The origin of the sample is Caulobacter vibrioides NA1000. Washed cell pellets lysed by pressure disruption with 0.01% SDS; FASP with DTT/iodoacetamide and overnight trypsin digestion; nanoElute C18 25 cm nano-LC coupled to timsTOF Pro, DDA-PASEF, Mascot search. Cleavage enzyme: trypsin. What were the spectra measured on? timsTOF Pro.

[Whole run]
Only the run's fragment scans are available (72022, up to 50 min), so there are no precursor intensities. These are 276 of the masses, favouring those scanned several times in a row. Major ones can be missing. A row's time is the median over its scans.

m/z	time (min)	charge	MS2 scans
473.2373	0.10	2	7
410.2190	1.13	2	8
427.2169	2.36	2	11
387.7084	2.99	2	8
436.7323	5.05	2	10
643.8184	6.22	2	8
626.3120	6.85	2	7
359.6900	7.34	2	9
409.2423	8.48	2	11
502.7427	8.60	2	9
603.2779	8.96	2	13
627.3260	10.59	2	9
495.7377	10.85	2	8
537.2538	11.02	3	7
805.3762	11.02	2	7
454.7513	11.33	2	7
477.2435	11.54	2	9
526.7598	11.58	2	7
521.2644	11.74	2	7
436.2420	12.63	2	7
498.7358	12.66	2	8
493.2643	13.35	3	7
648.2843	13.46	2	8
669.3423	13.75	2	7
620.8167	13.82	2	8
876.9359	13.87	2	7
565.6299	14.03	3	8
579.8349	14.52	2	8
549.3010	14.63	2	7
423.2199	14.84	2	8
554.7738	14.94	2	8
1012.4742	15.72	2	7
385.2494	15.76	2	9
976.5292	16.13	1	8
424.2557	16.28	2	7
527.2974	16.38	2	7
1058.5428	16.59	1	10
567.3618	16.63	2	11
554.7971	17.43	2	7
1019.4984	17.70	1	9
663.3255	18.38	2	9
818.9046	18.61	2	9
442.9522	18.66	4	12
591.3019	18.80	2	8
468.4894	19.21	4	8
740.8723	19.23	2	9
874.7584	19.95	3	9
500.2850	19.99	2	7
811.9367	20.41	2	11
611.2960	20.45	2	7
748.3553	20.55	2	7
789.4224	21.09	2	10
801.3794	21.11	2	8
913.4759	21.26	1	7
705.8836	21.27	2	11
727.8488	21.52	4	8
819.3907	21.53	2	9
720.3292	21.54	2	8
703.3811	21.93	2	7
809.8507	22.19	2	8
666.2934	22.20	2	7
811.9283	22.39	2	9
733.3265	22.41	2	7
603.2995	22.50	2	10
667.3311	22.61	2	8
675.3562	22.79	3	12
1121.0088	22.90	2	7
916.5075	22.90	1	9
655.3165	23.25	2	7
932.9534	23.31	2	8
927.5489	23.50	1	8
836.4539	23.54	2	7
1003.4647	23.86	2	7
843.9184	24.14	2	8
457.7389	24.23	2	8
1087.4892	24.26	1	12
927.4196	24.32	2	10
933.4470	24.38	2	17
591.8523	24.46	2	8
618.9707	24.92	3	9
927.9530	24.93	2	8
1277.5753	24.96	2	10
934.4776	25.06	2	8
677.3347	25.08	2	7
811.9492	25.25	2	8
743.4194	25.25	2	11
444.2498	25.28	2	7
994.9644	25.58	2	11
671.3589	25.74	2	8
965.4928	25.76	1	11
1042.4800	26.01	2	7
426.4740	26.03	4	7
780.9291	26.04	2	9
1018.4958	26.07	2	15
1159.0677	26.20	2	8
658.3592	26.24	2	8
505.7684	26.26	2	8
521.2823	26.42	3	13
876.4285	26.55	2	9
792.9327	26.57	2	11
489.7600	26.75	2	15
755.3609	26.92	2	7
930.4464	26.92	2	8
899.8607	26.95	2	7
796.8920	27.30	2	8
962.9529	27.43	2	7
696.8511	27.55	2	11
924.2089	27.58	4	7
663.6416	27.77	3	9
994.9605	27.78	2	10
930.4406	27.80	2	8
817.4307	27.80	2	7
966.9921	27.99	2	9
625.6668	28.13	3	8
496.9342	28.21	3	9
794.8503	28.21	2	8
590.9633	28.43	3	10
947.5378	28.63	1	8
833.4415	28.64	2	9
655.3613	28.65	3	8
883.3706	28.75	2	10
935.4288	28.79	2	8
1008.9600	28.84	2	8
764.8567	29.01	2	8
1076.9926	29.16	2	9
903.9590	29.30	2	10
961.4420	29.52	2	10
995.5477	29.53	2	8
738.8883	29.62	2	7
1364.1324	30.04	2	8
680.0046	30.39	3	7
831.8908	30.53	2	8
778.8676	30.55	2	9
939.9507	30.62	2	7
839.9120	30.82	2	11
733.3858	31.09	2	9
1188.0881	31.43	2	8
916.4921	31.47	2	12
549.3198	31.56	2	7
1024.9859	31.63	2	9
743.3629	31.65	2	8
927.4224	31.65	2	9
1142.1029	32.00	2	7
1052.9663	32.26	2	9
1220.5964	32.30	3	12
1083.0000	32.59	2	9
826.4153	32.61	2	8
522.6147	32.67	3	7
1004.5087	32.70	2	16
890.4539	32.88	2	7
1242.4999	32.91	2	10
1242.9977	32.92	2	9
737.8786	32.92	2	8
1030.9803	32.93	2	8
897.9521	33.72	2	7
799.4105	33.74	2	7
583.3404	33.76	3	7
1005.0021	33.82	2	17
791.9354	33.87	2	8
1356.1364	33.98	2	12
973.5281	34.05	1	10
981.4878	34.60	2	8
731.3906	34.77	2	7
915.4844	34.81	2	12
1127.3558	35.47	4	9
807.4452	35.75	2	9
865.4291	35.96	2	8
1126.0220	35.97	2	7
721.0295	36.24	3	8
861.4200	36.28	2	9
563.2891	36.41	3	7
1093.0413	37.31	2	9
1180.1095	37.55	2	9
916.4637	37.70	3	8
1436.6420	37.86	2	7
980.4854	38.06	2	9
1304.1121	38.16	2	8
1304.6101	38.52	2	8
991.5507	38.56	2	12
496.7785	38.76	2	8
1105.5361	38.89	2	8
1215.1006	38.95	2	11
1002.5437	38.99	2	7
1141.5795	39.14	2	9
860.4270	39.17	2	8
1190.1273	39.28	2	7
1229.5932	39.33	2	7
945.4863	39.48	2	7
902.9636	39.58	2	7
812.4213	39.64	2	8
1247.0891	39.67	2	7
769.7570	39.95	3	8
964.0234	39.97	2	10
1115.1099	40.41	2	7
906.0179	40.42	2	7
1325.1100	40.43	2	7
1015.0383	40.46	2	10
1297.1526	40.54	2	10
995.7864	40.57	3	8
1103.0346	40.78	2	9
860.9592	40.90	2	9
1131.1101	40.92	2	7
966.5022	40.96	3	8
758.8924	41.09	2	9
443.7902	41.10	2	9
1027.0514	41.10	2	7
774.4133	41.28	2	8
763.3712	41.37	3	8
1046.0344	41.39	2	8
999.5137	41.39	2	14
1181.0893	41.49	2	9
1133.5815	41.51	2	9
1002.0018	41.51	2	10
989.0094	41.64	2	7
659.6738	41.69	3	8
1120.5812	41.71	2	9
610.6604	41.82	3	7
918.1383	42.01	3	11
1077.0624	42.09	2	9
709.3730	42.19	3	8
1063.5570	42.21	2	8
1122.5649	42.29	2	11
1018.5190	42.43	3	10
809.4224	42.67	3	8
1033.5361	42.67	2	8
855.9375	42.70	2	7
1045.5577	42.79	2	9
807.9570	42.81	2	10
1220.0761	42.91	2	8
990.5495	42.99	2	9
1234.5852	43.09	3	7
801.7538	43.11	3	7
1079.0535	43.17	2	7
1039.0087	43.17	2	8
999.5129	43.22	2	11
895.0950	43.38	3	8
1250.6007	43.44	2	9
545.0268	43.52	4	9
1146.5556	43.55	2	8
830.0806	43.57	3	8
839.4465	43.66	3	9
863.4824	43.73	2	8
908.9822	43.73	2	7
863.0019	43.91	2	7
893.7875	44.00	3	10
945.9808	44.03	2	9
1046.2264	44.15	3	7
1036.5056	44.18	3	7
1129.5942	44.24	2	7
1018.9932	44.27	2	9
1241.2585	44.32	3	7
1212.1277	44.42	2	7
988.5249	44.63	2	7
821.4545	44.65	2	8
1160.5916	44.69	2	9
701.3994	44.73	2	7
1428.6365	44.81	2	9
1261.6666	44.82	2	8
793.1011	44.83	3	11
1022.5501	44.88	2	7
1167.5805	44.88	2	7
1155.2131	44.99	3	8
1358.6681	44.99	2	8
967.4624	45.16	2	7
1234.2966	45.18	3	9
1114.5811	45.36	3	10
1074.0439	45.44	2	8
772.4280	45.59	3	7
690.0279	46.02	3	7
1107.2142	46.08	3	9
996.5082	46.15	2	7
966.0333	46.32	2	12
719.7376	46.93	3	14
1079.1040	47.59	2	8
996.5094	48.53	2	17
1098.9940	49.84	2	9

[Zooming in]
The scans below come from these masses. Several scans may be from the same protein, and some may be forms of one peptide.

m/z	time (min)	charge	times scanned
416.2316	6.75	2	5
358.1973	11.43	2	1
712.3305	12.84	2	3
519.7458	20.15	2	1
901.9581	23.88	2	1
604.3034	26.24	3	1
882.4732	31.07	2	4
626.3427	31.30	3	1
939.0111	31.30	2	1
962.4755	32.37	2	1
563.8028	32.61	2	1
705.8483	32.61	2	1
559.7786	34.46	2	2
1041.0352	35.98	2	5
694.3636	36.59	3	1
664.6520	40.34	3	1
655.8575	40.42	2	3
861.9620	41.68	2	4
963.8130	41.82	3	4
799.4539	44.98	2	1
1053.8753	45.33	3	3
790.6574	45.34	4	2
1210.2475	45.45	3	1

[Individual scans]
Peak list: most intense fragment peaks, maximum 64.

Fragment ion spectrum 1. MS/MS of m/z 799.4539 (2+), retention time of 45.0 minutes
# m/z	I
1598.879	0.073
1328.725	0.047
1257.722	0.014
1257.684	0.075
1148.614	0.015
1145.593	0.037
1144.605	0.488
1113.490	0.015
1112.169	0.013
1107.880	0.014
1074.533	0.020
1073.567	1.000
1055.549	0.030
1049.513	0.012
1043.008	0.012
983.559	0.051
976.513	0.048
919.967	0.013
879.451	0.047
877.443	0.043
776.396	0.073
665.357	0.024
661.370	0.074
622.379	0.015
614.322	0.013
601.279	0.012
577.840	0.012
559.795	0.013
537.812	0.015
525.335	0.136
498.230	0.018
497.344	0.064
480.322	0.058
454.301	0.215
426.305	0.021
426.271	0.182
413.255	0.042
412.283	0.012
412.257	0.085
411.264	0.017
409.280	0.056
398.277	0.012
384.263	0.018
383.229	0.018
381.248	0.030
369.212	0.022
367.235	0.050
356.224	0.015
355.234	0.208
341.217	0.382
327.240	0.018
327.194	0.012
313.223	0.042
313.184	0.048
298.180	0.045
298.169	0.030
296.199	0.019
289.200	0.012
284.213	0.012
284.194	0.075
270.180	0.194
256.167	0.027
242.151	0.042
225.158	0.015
ID: AVVAIAPVTDLEMLR
Estimated confidence: 99%
Source protein: Acylamino-acid-releasing enzyme (CCNA_03355, A0A0H3CC42)
Matched peaks: 256.167 is AIA internal, 270.180 is b3, 284.194 is VAI internal, 313.223 is a4, 341.217 is b4, 355.234 is VAIA internal, 369.212 is APVT internal, 381.248 is IAPV internal, 426.305 is a5, 454.301 is b5, 497.344 is a6, 525.335 is b6, 661.370 is y5, 776.396 is y6, 877.443 is y7, 976.513 is y8, 1055.549 is y9-H2O, 1073.567 is y9, 1144.605 is y10, 1257.684 is y11, 1328.725 is y12

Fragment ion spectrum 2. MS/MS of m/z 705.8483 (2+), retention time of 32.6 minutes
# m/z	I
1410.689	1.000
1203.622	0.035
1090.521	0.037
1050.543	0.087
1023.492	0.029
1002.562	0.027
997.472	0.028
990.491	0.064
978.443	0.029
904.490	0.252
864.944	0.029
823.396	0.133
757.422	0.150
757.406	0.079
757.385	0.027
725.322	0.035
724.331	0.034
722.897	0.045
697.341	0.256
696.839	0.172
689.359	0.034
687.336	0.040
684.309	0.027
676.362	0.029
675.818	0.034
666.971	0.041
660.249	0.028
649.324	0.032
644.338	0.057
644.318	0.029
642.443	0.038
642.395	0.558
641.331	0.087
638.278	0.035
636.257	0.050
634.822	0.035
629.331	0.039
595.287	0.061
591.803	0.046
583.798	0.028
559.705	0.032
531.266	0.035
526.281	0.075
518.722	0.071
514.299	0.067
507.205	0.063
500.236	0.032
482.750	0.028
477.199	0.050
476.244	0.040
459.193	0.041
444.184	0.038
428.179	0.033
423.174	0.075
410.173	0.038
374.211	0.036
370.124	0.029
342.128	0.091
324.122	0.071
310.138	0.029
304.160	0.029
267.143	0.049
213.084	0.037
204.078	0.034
ID: ETEFFDPELRK
Estimated confidence: 99%
Source protein: Acylamino-acid-releasing enzyme (CCNA_03355, A0A0H3CC42)
Matched peaks: 213.084 is b2-H2O, 342.128 is b3-H2O, 410.173 is FFD internal, 507.205 is b4, 526.281 is y8++, 641.331 is y10++, 642.395 is y5, 696.839 is precursor-H2O++, 697.341 is precursor-NH3++, 757.422 is y6, 904.490 is y7, 1410.689 is precursor

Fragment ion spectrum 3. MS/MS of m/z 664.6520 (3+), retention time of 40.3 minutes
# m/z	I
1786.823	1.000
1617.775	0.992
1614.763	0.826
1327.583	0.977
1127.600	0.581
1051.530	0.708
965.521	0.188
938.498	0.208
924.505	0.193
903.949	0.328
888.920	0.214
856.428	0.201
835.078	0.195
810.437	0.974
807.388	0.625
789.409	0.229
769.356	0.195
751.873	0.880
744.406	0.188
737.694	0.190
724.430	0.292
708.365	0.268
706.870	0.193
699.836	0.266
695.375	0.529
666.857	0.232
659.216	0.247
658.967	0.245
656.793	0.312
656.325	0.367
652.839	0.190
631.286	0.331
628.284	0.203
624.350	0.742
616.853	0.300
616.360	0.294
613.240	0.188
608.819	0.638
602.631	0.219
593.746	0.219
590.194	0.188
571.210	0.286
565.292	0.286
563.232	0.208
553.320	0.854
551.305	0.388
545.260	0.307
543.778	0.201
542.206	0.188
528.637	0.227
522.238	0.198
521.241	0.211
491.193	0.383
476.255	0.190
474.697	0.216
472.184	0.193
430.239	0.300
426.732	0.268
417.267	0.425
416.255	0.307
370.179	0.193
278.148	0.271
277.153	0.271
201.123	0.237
ID: STWDSAQSFTAWAHAVAR
Estimated confidence: 99%
Source protein: ECF RNA polymerase sigma factor SigF (sigF, A0A0H3CCX2)
Matched peaks: 416.255 is y4, 472.184 is b4-H2O, 553.320 is y5, 565.292 is y10++, 608.819 is y11++, 624.350 is y6, 658.967 is precursor-NH3+++, 699.836 is y13-NH3++, 708.365 is y13++, 751.873 is y14++, 810.437 is y7, 1617.775 is y15, 1786.823 is y16-NH3

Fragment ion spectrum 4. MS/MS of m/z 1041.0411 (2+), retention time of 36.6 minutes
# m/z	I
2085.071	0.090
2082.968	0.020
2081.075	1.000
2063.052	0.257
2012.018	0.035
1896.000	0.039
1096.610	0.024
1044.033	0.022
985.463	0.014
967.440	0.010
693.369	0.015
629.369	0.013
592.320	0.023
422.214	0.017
ID: QGHVGLTYEPALADGALAAAR
Estimated confidence: 90%
Source protein: Carboxypeptidase G2 (CCNA_01677, A0A0H3C8N3)
Matched peaks: 422.214 is b4, 592.320 is b6, 629.369 is y7, 693.369 is b7, 985.463 is b9, 1096.610 is y12, 1896.000 is y19, 2081.075 is precursor

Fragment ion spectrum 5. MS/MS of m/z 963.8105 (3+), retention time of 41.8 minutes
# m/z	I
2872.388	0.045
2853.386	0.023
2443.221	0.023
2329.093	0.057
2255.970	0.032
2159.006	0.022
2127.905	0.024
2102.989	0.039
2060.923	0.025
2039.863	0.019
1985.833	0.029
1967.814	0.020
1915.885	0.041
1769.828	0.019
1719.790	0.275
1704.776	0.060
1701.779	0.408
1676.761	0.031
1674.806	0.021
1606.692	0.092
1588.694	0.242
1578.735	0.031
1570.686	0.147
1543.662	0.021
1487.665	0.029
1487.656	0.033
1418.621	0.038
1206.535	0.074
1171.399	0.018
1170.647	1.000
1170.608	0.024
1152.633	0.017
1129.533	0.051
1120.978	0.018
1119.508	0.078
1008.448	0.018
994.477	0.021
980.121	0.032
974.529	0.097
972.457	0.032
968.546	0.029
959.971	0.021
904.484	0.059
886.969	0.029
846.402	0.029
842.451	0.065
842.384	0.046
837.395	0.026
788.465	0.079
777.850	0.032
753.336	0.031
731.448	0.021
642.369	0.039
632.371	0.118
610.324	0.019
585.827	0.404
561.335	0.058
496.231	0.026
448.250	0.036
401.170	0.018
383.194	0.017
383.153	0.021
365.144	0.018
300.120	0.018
ID: GFVLHTDDFSSPDSTLPVADGVALTATR
Estimated confidence: 90%
Source protein: UPF0301 protein CCNA_03506 (CCNA_03506, B8H5C6)
Matched peaks: 300.120 is SPD internal, 383.194 is PVAD internal, 448.250 is y4, 561.335 is y5, 585.827 is y12++, 632.371 is y6, 642.369 is y13++, 731.448 is y7, 753.336 is b14++, 788.465 is y8, 842.451 is y17++, 974.529 is y10, 1119.508 is b10, 1129.533 is b22++, 1152.633 is y12-H2O, 1170.647 is y12, 1206.535 is b11, 1418.621 is b13, 1487.656 is b14-H2O, 1588.694 is b15-H2O, 1606.692 is b15, 1701.779 is b16-H2O, 1719.790 is b16, 1915.885 is b18, 2102.989 is y21-NH3, 2159.006 is b21, 2329.093 is b23

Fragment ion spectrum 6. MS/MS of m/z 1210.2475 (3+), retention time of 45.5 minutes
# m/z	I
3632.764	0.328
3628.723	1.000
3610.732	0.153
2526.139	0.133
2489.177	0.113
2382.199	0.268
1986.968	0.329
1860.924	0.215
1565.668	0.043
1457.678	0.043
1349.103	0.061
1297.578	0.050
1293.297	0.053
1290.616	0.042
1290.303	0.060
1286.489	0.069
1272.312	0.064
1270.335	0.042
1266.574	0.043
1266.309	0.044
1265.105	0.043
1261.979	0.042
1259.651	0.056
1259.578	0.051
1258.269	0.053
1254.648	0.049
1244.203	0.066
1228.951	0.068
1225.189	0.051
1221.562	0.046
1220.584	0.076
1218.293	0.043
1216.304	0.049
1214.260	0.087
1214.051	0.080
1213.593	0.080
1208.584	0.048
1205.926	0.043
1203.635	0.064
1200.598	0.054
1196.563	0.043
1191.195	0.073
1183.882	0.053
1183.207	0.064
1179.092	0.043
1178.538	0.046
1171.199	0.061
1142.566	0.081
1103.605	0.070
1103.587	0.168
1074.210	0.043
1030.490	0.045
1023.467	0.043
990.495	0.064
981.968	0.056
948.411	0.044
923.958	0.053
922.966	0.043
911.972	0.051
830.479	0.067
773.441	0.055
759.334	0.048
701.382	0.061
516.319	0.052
ID: SGIIETNFREEC(cam)ETDLFGEQAVLC(cam)GGTVELVR
Estimated confidence: 90%
Source protein: Ketol-acid reductoisomerase (NADP(+)) (ilvC, B8GXW2)
Matched peaks: 516.319 is y4, 701.382 is y13++, 773.441 is y7, 830.479 is y8, 990.495 is y9, 1103.587 is y10, 1178.538 is b20++, 1214.051 is b21++, 1259.578 is b11-NH3, 1297.578 is y23-NH3++, 1457.678 is y25++, 1565.668 is b13, 2526.139 is b22, 3628.723 is precursor

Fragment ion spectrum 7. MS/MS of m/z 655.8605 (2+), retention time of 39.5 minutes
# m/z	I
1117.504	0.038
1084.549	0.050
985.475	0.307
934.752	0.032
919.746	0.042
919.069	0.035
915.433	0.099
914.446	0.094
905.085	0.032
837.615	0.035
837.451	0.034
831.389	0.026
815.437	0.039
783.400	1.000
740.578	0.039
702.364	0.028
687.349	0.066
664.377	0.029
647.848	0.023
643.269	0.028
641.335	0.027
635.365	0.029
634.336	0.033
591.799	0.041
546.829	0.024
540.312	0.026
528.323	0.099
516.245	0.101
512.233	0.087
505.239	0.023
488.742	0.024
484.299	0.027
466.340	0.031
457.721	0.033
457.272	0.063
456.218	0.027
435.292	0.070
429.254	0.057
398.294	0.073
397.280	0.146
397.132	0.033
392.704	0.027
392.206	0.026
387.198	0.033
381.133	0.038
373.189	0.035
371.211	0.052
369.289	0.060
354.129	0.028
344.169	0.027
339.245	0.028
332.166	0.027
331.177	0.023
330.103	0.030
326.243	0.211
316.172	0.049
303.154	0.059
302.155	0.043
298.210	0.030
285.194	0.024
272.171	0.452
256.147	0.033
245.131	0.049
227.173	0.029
ID: LLVAMPGIEDPR
Estimated confidence: 99%
Source protein: UPF0301 protein CCNA_03506 (CCNA_03506, B8H5C6)
Matched peaks: 227.173 is b2, 272.171 is y2, 302.155 is VAM internal, 326.243 is b3, 369.289 is a4, 387.198 is y3, 392.206 is y7++, 397.280 is b4, 457.721 is y8++, 512.233 is PGIED internal, 516.245 is y4, 528.323 is b5, 664.377 is b7-H2O, 783.400 is y7, 914.446 is y8, 985.475 is y9, 1084.549 is y10

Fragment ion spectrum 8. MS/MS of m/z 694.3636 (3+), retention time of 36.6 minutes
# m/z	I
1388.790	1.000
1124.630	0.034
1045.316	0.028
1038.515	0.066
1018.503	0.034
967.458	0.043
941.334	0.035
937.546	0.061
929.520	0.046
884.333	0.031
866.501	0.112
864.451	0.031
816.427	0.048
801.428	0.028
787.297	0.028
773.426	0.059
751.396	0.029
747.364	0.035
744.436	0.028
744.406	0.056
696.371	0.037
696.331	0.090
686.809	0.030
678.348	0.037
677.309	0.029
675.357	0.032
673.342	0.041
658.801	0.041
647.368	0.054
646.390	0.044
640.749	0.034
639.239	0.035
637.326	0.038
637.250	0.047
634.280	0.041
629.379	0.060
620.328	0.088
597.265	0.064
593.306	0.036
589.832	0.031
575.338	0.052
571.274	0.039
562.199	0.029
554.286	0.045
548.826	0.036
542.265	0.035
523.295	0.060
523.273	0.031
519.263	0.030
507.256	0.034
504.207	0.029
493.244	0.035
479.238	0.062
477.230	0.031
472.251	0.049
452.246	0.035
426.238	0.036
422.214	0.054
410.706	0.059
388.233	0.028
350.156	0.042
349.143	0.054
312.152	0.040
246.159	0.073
ID: QGHVGLTYEPALADGALAAAR
Estimated confidence: 90%
Source protein: Carboxypeptidase G2 (CCNA_01677, A0A0H3C8N3)
Matched peaks: 246.159 is y2, 388.233 is y4, 422.214 is b4, 479.238 is b5, 493.244 is b9++, 629.379 is y7, 675.357 is b7-H2O, 744.406 is y8

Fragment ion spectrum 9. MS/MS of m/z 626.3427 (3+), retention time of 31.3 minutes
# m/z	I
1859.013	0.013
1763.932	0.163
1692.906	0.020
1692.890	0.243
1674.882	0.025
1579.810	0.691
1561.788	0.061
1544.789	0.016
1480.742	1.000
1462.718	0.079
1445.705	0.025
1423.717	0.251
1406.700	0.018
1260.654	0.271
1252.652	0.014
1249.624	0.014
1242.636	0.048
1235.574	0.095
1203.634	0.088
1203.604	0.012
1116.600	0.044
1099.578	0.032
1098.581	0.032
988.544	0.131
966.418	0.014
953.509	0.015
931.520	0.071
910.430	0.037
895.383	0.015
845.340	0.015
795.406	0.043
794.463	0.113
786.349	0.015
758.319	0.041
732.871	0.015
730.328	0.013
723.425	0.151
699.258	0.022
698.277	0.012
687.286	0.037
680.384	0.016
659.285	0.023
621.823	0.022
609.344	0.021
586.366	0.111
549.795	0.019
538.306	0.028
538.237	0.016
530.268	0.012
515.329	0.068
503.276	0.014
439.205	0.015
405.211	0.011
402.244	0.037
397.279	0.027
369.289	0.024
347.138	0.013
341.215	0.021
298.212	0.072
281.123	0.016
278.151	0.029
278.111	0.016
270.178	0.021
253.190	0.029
ID: IAIVGYGSQGHAHALNLR
Estimated confidence: 99%
Source protein: Ketol-acid reductoisomerase (NADP(+)) (ilvC, B8GXW2)
Matched peaks: 270.178 is IVG internal, 278.111 is GYG internal, 298.212 is b3, 341.215 is LNL internal, 397.279 is b4, 402.244 is y3, 515.329 is y4, 586.366 is y5, 621.823 is y12-H2O++, 723.425 is y6, 794.463 is y7, 795.406 is b16++, 931.520 is y8, 988.544 is y9, 1099.578 is y10-NH3, 1116.600 is y10, 1203.634 is y11, 1242.636 is y12-H2O, 1260.654 is y12, 1406.700 is y13-NH3, 1423.717 is y13, 1462.718 is y14-H2O, 1480.742 is y14, 1561.788 is y15-H2O, 1579.810 is y15, 1674.882 is y16-H2O, 1692.890 is y16, 1763.932 is y17
Probable co-eluting peptide: QGSADDAAFIMK [z=2] - 278.151 is y2, 538.306 is y4, 609.344 is y5, 680.384 is y6, 910.430 is y8

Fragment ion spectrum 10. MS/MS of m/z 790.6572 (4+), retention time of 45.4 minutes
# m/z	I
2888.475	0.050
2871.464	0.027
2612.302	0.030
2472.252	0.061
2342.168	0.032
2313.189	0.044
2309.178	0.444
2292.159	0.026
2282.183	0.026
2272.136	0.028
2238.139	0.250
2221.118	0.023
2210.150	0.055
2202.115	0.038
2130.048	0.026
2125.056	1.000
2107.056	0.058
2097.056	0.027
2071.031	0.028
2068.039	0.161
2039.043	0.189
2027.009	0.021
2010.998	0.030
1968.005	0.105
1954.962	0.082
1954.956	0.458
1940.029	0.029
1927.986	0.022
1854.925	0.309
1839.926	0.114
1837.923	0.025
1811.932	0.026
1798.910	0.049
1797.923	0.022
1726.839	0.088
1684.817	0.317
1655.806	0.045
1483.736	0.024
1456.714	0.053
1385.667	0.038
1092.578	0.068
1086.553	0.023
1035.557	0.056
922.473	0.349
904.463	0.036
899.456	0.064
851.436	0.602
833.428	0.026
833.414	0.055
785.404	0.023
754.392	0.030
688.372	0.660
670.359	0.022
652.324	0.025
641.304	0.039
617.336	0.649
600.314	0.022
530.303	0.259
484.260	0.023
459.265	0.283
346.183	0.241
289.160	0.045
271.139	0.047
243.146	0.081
ID: GGGVPC(cam)LIAVHHNATGNALDLGLAYASAIGGGR
Estimated confidence: 99%
Source protein: Ketol-acid reductoisomerase (NADP(+)) (ilvC, B8GXW2)
Matched peaks: 243.146 is a4, 271.139 is b4, 289.160 is y3, 346.183 is y4, 459.265 is y5, 484.260 is PC(cam)LI internal, 530.303 is y6, 600.314 is y7-NH3, 617.336 is y7, 641.304 is b7, 652.324 is b20+++, 670.359 is y8-H2O, 688.372 is y8, 754.392 is b8, 833.428 is y9-H2O, 851.436 is y9, 904.463 is y10-H2O, 922.473 is y10, 1035.557 is y11, 1092.578 is y12, 1655.806 is b17, 1726.839 is b18, 1811.932 is a19, 1839.926 is b19, 1954.956 is b20, 2068.039 is b21, 2097.056 is a22, 2107.056 is b22-H2O, 2125.056 is b22, 2210.150 is a23, 2221.118 is b23-NH3, 2238.139 is b23, 2292.159 is b24-NH3, 2309.178 is b24, 2472.252 is b25, 2612.302 is b27-H2O, 2871.464 is b30

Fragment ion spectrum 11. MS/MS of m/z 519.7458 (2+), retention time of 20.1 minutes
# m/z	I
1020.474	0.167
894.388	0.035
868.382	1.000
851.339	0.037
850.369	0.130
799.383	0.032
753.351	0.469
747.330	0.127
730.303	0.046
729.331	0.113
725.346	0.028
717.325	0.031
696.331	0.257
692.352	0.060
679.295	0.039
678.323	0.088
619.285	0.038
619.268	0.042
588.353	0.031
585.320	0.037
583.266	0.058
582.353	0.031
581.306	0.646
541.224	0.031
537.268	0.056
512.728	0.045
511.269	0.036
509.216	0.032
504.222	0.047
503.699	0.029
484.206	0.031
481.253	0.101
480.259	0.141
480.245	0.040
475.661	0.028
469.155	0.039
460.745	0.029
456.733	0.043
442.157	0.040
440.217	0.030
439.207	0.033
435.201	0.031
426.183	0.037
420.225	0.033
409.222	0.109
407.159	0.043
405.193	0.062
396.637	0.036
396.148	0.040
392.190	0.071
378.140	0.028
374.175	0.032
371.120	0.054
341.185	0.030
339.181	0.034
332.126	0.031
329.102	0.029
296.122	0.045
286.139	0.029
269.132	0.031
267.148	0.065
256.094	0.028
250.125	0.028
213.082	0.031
ID: GLDGDTAAYR
Estimated confidence: 99%
Source protein: ECF RNA polymerase sigma factor SigF (sigF, A0A0H3CCX2)
Matched peaks: 286.139 is b3, 392.190 is y3-NH3, 409.222 is y3, 426.183 is y8-NH3++, 480.259 is y4, 541.224 is b6-H2O, 581.306 is y5, 678.323 is y6-H2O, 679.295 is y6-NH3, 696.331 is y6, 753.351 is y7, 850.369 is y8-H2O, 851.339 is y8-NH3, 868.382 is y8

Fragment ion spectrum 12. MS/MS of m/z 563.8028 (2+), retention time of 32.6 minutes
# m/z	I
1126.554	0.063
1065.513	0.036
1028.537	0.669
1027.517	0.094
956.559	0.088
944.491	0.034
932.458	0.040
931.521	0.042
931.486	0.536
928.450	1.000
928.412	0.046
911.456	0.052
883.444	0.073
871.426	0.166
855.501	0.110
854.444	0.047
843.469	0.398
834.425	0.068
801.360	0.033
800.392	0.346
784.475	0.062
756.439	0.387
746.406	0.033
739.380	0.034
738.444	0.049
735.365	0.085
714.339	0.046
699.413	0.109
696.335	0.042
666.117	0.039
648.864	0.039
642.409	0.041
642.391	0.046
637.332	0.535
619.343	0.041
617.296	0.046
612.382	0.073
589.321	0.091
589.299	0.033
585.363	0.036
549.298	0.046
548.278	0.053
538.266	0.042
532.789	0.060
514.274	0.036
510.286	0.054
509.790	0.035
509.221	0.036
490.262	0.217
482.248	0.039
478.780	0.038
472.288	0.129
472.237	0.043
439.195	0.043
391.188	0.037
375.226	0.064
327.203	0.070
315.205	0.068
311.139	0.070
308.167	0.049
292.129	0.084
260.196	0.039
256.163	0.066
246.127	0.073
ID: VVGAYFVTDR
Estimated confidence: 90%
Source protein: Acylamino-acid-releasing enzyme (CCNA_03355, A0A0H3CC42)
Matched peaks: 256.163 is b3, 292.129 is GAY internal, 327.203 is b4, 391.188 is y3, 439.195 is GAYF internal, 490.262 is b5, 637.332 is b6, 800.392 is y6, 871.426 is y7, 928.450 is y8, 1027.517 is y9

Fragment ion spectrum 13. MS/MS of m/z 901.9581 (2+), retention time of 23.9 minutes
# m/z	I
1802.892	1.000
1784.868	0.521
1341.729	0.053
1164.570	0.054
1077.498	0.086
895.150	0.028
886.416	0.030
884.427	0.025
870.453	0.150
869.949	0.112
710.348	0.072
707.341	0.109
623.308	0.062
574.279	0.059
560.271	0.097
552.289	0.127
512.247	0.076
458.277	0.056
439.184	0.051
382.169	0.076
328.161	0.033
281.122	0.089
ID: unassigned

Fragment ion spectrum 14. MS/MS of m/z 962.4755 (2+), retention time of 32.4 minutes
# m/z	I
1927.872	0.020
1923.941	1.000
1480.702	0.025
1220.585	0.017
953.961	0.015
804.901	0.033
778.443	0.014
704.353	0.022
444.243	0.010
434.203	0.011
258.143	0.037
ID: SVEKPYPNAVEYISDGR
Estimated confidence: 90%
Source protein: Acylamino-acid-releasing enzyme (CCNA_03355, A0A0H3CC42)
Matched peaks: 444.243 is b4, 704.353 is b6, 804.901 is y14++, 953.961 is precursor-NH3++, 1220.585 is y11, 1480.702 is y13, 1923.941 is precursor

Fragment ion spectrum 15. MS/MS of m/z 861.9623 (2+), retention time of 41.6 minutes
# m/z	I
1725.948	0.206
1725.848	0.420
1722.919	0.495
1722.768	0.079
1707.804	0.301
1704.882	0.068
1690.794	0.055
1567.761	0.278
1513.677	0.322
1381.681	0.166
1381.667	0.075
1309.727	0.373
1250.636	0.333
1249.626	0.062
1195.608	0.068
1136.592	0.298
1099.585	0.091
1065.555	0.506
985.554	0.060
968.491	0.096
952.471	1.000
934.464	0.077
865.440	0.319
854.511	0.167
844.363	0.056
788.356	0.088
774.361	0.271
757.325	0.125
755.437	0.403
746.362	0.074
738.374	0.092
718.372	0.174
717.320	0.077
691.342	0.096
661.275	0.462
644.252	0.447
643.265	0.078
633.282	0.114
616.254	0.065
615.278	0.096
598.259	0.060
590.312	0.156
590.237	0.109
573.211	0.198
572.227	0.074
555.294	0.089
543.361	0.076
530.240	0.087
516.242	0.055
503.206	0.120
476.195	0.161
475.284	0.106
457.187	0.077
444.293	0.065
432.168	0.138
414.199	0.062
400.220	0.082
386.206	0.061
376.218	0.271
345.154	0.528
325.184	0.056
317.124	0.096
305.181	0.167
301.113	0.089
ID: IDGGAPLNMVPDVAVVR
Estimated confidence: 99%
Source protein: Carboxypeptidase G2 (CCNA_01677, A0A0H3C8N3)
Matched peaks: 386.206 is a5, 414.199 is b5, 444.293 is y4, 543.361 is y5, 738.374 is b8, 755.437 is y7, 854.511 is y8, 968.491 is b10, 985.554 is y9, 1065.555 is b11, 1099.585 is y10, 1309.727 is y12, 1722.919 is precursor

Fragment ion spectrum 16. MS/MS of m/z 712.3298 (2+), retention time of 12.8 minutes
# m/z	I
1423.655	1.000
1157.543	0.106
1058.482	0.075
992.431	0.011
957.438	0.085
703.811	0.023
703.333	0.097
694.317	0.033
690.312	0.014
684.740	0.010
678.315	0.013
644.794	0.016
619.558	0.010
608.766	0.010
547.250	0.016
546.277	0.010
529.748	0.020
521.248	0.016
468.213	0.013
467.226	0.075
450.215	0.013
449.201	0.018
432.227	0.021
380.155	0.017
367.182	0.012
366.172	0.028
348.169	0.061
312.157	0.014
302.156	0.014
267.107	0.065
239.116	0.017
ID: HEVTPNQADEQR
Estimated confidence: 99%
Source protein: 2OG-Fe(II) oxygenase-related protein (CCNA_02972, A0A0H3CBX2)
Matched peaks: 239.116 is a2, 267.107 is b2, 348.169 is b3-H2O, 366.172 is b3, 432.227 is y3, 467.226 is b4, 529.748 is y9++, 546.277 is b5-H2O, 547.250 is y4, 678.315 is b6, 703.333 is precursor-H2O++, 703.811 is precursor-NH3++, 957.438 is y8, 992.431 is b9, 1058.482 is y9, 1157.543 is y10, 1423.655 is precursor

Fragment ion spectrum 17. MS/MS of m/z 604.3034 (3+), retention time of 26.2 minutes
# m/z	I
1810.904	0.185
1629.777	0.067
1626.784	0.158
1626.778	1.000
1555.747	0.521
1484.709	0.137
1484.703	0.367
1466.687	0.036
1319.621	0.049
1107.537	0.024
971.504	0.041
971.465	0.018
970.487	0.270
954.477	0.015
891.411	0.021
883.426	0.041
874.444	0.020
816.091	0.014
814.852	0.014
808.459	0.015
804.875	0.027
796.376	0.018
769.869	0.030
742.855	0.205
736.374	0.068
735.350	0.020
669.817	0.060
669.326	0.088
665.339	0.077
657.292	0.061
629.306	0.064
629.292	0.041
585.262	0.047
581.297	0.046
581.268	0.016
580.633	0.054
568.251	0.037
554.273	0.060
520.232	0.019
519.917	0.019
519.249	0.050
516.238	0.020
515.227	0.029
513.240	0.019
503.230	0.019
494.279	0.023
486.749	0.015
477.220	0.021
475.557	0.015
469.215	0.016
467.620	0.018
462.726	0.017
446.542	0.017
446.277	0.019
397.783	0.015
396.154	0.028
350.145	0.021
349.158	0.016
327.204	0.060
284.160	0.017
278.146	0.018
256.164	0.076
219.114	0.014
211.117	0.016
ID: ALAAFETHPHAGNVGYR
Estimated confidence: 99%
Source protein: Carboxypeptidase G2 (CCNA_01677, A0A0H3C8N3)
Matched peaks: 219.114 is AF internal, 256.164 is b3, 327.204 is b4, 477.220 is PHAGN internal, 494.279 is y4, 515.227 is FETH internal, 519.249 is y14+++, 554.273 is y10++, 665.339 is y6, 669.326 is y12++, 736.374 is y7, 742.855 is y13++, 769.869 is y14-NH3++, 804.875 is y15-H2O++, 970.487 is y9, 1107.537 is y10, 1319.621 is y12-H2O, 1466.687 is y13-H2O, 1484.703 is y13, 1555.747 is y14, 1626.778 is y15, 1810.904 is precursor

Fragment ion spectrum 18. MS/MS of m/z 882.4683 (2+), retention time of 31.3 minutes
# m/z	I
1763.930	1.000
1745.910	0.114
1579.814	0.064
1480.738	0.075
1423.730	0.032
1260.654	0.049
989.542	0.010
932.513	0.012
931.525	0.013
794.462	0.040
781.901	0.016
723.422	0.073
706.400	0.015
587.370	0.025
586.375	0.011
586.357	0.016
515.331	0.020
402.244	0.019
Compared with scan 9, this peptide measures about 113.08 Da lighter. Recurring here: that scan's y5, y6, y7, y8, y12, y13, y14 and y15.
ID: AIVGYGSQGHAHALNLR
Estimated confidence: 99%
Source protein: Ketol-acid reductoisomerase (NADP(+)) (ilvC, B8GXW2)
Matched peaks: 402.244 is y3, 515.331 is y4, 586.375 is y5, 706.400 is y6-NH3, 723.422 is y6, 781.901 is y15-NH3++, 794.462 is y7, 931.525 is y8, 1260.654 is y12, 1423.730 is y13, 1480.738 is y14, 1579.814 is y15, 1763.930 is precursor

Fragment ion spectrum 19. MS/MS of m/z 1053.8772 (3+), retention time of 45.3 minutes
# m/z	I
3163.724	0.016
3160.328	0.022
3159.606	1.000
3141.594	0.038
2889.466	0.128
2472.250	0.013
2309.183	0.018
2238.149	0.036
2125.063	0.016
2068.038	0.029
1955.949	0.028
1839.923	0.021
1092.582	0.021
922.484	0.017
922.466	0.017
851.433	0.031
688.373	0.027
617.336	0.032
The same neutral mass as scan 10, in a different charge state and at about the same time. Recurring here: that scan's b23, b24, b25, y7, y8, y9, y10 and y12.
ID: GGGVPC(cam)LIAVHHNATGNALDLGLAYASAIGGGR
Estimated confidence: 90%
Source protein: Ketol-acid reductoisomerase (NADP(+)) (ilvC, B8GXW2)
Matched peaks: 617.336 is y7, 688.373 is y8, 851.433 is y9, 922.466 is y10, 1092.582 is y12, 1839.923 is b19, 2068.038 is b21, 2125.063 is b22, 2238.149 is b23, 2309.183 is b24, 2472.250 is b25, 2889.466 is y29, 3159.606 is precursor

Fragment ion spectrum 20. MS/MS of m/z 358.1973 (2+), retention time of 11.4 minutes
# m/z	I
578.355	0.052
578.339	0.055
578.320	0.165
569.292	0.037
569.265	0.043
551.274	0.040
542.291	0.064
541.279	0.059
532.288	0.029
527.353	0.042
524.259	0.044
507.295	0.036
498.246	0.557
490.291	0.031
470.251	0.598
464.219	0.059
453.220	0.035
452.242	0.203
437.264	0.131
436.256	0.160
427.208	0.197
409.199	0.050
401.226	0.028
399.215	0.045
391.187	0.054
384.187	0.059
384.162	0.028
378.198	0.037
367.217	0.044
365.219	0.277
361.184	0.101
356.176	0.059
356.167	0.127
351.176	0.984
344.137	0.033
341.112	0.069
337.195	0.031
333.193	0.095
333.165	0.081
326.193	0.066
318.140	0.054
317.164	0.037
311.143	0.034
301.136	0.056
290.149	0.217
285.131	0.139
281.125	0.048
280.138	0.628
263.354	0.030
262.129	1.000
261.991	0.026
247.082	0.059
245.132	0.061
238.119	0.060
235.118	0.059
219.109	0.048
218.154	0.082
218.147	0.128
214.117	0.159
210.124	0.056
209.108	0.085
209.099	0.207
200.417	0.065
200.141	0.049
ID: HAAAFAK
Estimated confidence: 99%
Source protein: 2OG-Fe(II) oxygenase-related protein (CCNA_02972, A0A0H3CBX2)
Matched peaks: 200.141 is y2-H2O, 214.117 is AAA internal, 218.147 is y2, 262.129 is b3-H2O, 280.138 is b3, 290.149 is AAF internal, 333.165 is b4-H2O, 351.176 is b4, 361.184 is AAAF internal, 365.219 is y3, 436.256 is y4, 470.251 is a5, 498.246 is b5, 507.295 is y5, 551.274 is b6-H2O, 569.292 is b6, 578.320 is y6

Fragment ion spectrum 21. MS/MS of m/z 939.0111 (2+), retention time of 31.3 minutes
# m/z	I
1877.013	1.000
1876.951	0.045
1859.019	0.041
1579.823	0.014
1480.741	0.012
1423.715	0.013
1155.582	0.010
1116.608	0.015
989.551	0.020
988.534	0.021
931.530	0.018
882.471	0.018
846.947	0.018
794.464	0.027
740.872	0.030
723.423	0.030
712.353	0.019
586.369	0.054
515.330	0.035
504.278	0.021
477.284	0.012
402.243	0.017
The same neutral mass as scan 9, in a different charge state and at about the same time. Recurring here: scan 9's y6, y7, y8, y9, y10, y13, y14 and y15.
ID: IAIVGYGSQGHAHALNLR
Estimated confidence: 99%
Source protein: Ketol-acid reductoisomerase (NADP(+)) (ilvC, B8GXW2)
Matched peaks: 402.243 is y3, 515.330 is y4, 586.369 is y5, 712.353 is y13++, 723.423 is y6, 740.872 is y14++, 794.464 is y7, 846.947 is y16++, 882.471 is y17++, 931.530 is y8, 988.534 is y9, 1116.608 is y10, 1423.715 is y13, 1480.741 is y14, 1579.823 is y15, 1877.013 is precursor

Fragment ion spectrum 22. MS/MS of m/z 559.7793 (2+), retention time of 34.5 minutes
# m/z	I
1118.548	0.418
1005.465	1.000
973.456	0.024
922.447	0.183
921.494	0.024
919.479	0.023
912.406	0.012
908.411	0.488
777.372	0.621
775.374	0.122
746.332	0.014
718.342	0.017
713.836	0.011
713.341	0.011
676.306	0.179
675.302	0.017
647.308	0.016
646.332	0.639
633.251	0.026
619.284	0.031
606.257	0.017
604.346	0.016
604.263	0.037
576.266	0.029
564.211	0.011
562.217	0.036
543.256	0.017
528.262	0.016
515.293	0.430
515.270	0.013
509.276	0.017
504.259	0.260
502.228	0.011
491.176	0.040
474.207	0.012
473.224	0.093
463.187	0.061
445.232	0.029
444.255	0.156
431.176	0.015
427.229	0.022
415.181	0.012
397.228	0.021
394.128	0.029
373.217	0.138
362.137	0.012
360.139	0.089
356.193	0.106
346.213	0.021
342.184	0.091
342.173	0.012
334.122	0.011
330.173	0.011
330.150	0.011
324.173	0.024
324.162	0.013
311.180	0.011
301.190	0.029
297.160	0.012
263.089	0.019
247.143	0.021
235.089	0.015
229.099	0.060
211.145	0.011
ID: LPMMMAAPTR
Estimated confidence: 99%
Source protein: 2OG-Fe(II) oxygenase-related protein (CCNA_02972, A0A0H3CBX2)
Matched peaks: 211.145 is b2, 229.099 is PM internal, 263.089 is MM internal, 324.173 is b3-H2O, 334.122 is MMA internal, 342.184 is b3, 356.193 is y3-NH3, 360.139 is PMM internal, 373.217 is y3, 394.128 is MMM internal, 427.229 is y4-NH3, 444.255 is y4, 445.232 is a4, 473.224 is b4, 491.176 is PMMM internal, 515.293 is y5, 562.217 is PMMMA internal, 576.266 is a5, 604.263 is b5, 633.251 is PMMMAA internal, 646.332 is y6, 647.308 is a6, 675.302 is b6, 718.342 is a7, 746.332 is b7, 777.372 is y7, 908.411 is y8, 1005.465 is y9, 1118.548 is precursor

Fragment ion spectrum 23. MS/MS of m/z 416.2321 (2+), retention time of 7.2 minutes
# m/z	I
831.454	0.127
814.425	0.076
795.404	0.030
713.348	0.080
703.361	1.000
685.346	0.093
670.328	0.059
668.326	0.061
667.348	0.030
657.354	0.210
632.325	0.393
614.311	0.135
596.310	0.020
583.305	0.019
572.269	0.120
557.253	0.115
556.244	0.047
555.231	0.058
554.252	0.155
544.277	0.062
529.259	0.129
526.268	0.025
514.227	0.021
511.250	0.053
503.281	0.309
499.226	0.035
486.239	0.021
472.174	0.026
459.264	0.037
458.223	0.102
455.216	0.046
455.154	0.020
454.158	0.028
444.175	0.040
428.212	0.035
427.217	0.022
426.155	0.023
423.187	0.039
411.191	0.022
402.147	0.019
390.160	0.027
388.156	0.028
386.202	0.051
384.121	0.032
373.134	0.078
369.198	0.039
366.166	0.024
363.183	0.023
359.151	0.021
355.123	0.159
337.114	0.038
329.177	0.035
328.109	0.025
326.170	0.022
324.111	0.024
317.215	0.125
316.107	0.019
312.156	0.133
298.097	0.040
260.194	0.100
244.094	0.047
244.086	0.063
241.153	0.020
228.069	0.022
ID: KAEGEGLK
Estimated confidence: 99%
Source protein: Ketol-acid reductoisomerase (NADP(+)) (ilvC, B8GXW2)
Matched peaks: 244.094 is GEG internal, 260.194 is y2, 312.156 is b3-NH3, 317.215 is y3, 329.177 is b3, 373.134 is EGEG internal, 386.202 is b4, 503.281 is y5, 554.252 is b6-H2O, 555.231 is b6-NH3, 572.269 is b6, 614.311 is y6-H2O, 632.325 is y6, 657.354 is a7, 667.348 is b7-H2O, 668.326 is b7-NH3, 685.346 is b7, 703.361 is y7, 831.454 is precursor

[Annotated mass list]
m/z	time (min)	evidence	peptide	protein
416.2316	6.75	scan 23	KAEGEGLK	ilvC
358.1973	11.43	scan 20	HAAAFAK	2OG-Fe(II) oxygenase-related protein (A0A0H3CBX2)
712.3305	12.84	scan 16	HEVTPNQADEQR	2OG-Fe(II) oxygenase-related protein (A0A0H3CBX2)
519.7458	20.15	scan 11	GLDGDTAAYR	sigF
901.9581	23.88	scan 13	unknown	-
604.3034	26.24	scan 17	ALAAFETHPHAGNVGYR	Carboxypeptidase G2 (A0A0H3C8N3)
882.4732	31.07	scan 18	AIVGYGSQGHAHALNLR	ilvC
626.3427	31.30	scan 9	IAIVGYGSQGHAHALNLR	ilvC
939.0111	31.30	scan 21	IAIVGYGSQGHAHALNLR	ilvC
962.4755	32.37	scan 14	SVEKPYPNAVEYISDGR	Acylamino-acid-releasing enzyme (A0A0H3CC42)
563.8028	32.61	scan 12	VVGAYFVTDR	Acylamino-acid-releasing enzyme (A0A0H3CC42)
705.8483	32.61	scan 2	ETEFFDPELRK	Acylamino-acid-releasing enzyme (A0A0H3CC42)
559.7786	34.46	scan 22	LPMMMAAPTR	2OG-Fe(II) oxygenase-related protein (A0A0H3CBX2)
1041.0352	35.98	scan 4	QGHVGLTYEPALADGALAAAR	Carboxypeptidase G2 (A0A0H3C8N3)
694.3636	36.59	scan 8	QGHVGLTYEPALADGALAAAR	Carboxypeptidase G2 (A0A0H3C8N3)
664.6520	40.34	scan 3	STWDSAQSFTAWAHAVAR	sigF
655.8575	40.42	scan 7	LLVAMPGIEDPR	CCNA_03506
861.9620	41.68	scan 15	IDGGAPLNMVPDVAVVR	Carboxypeptidase G2 (A0A0H3C8N3)
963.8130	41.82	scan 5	GFVLHTDDFSSPDSTLPVADGVALTATR	CCNA_03506
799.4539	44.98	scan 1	AVVAIAPVTDLEMLR	Acylamino-acid-releasing enzyme (A0A0H3CC42)
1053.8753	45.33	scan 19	GGGVPC(cam)LIAVHHNATGNALDLGLAYASAIGGGR	ilvC
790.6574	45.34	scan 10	GGGVPC(cam)LIAVHHNATGNALDLGLAYASAIGGGR	ilvC
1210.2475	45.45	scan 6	SGIIETNFREEC(cam)ETDLFGEQAVLC(cam)GGTVELVR	ilvC

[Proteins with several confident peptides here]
- Scans 1, 2, 12 and 14: 4 peptides of Acylamino-acid-releasing enzyme (CCNA_03355, A0A0H3CC42). These scans cover residues 198-214, 322-331, 333-343 and 544-558 of its 661 residues.
- Scans 3 and 11: 2 peptides of ECF RNA polymerase sigma factor SigF (sigF, A0A0H3CCX2). These scans cover residues 15-24 and 65-82 of its 179 residues.
- Scans 4, 8, 15 and 17: 3 peptides of Carboxypeptidase G2 (CCNA_01677, A0A0H3C8N3). These scans cover residues 142-158, 182-202 and 257-273 of its 414 residues.
- Scans 5 and 7: 2 peptides of UPF0301 protein CCNA_03506 (CCNA_03506, B8H5C6). These scans cover residues 17-28 and 89-116 of its 195 residues.
- Scans 6, 9, 10, 18, 19, 21 and 23: 5 peptides of Ketol-acid reductoisomerase (NADP(+)) (ilvC, B8GXW2). These scans cover residues 19-36, 56-63 and 144-208 of its 339 residues.
- Scans 16, 20 and 22: 3 peptides of 2OG-Fe(II) oxygenase-related protein (CCNA_02972, A0A0H3CBX2). These scans cover residues 81-87, 146-155 and 185-196 of its 206 residues.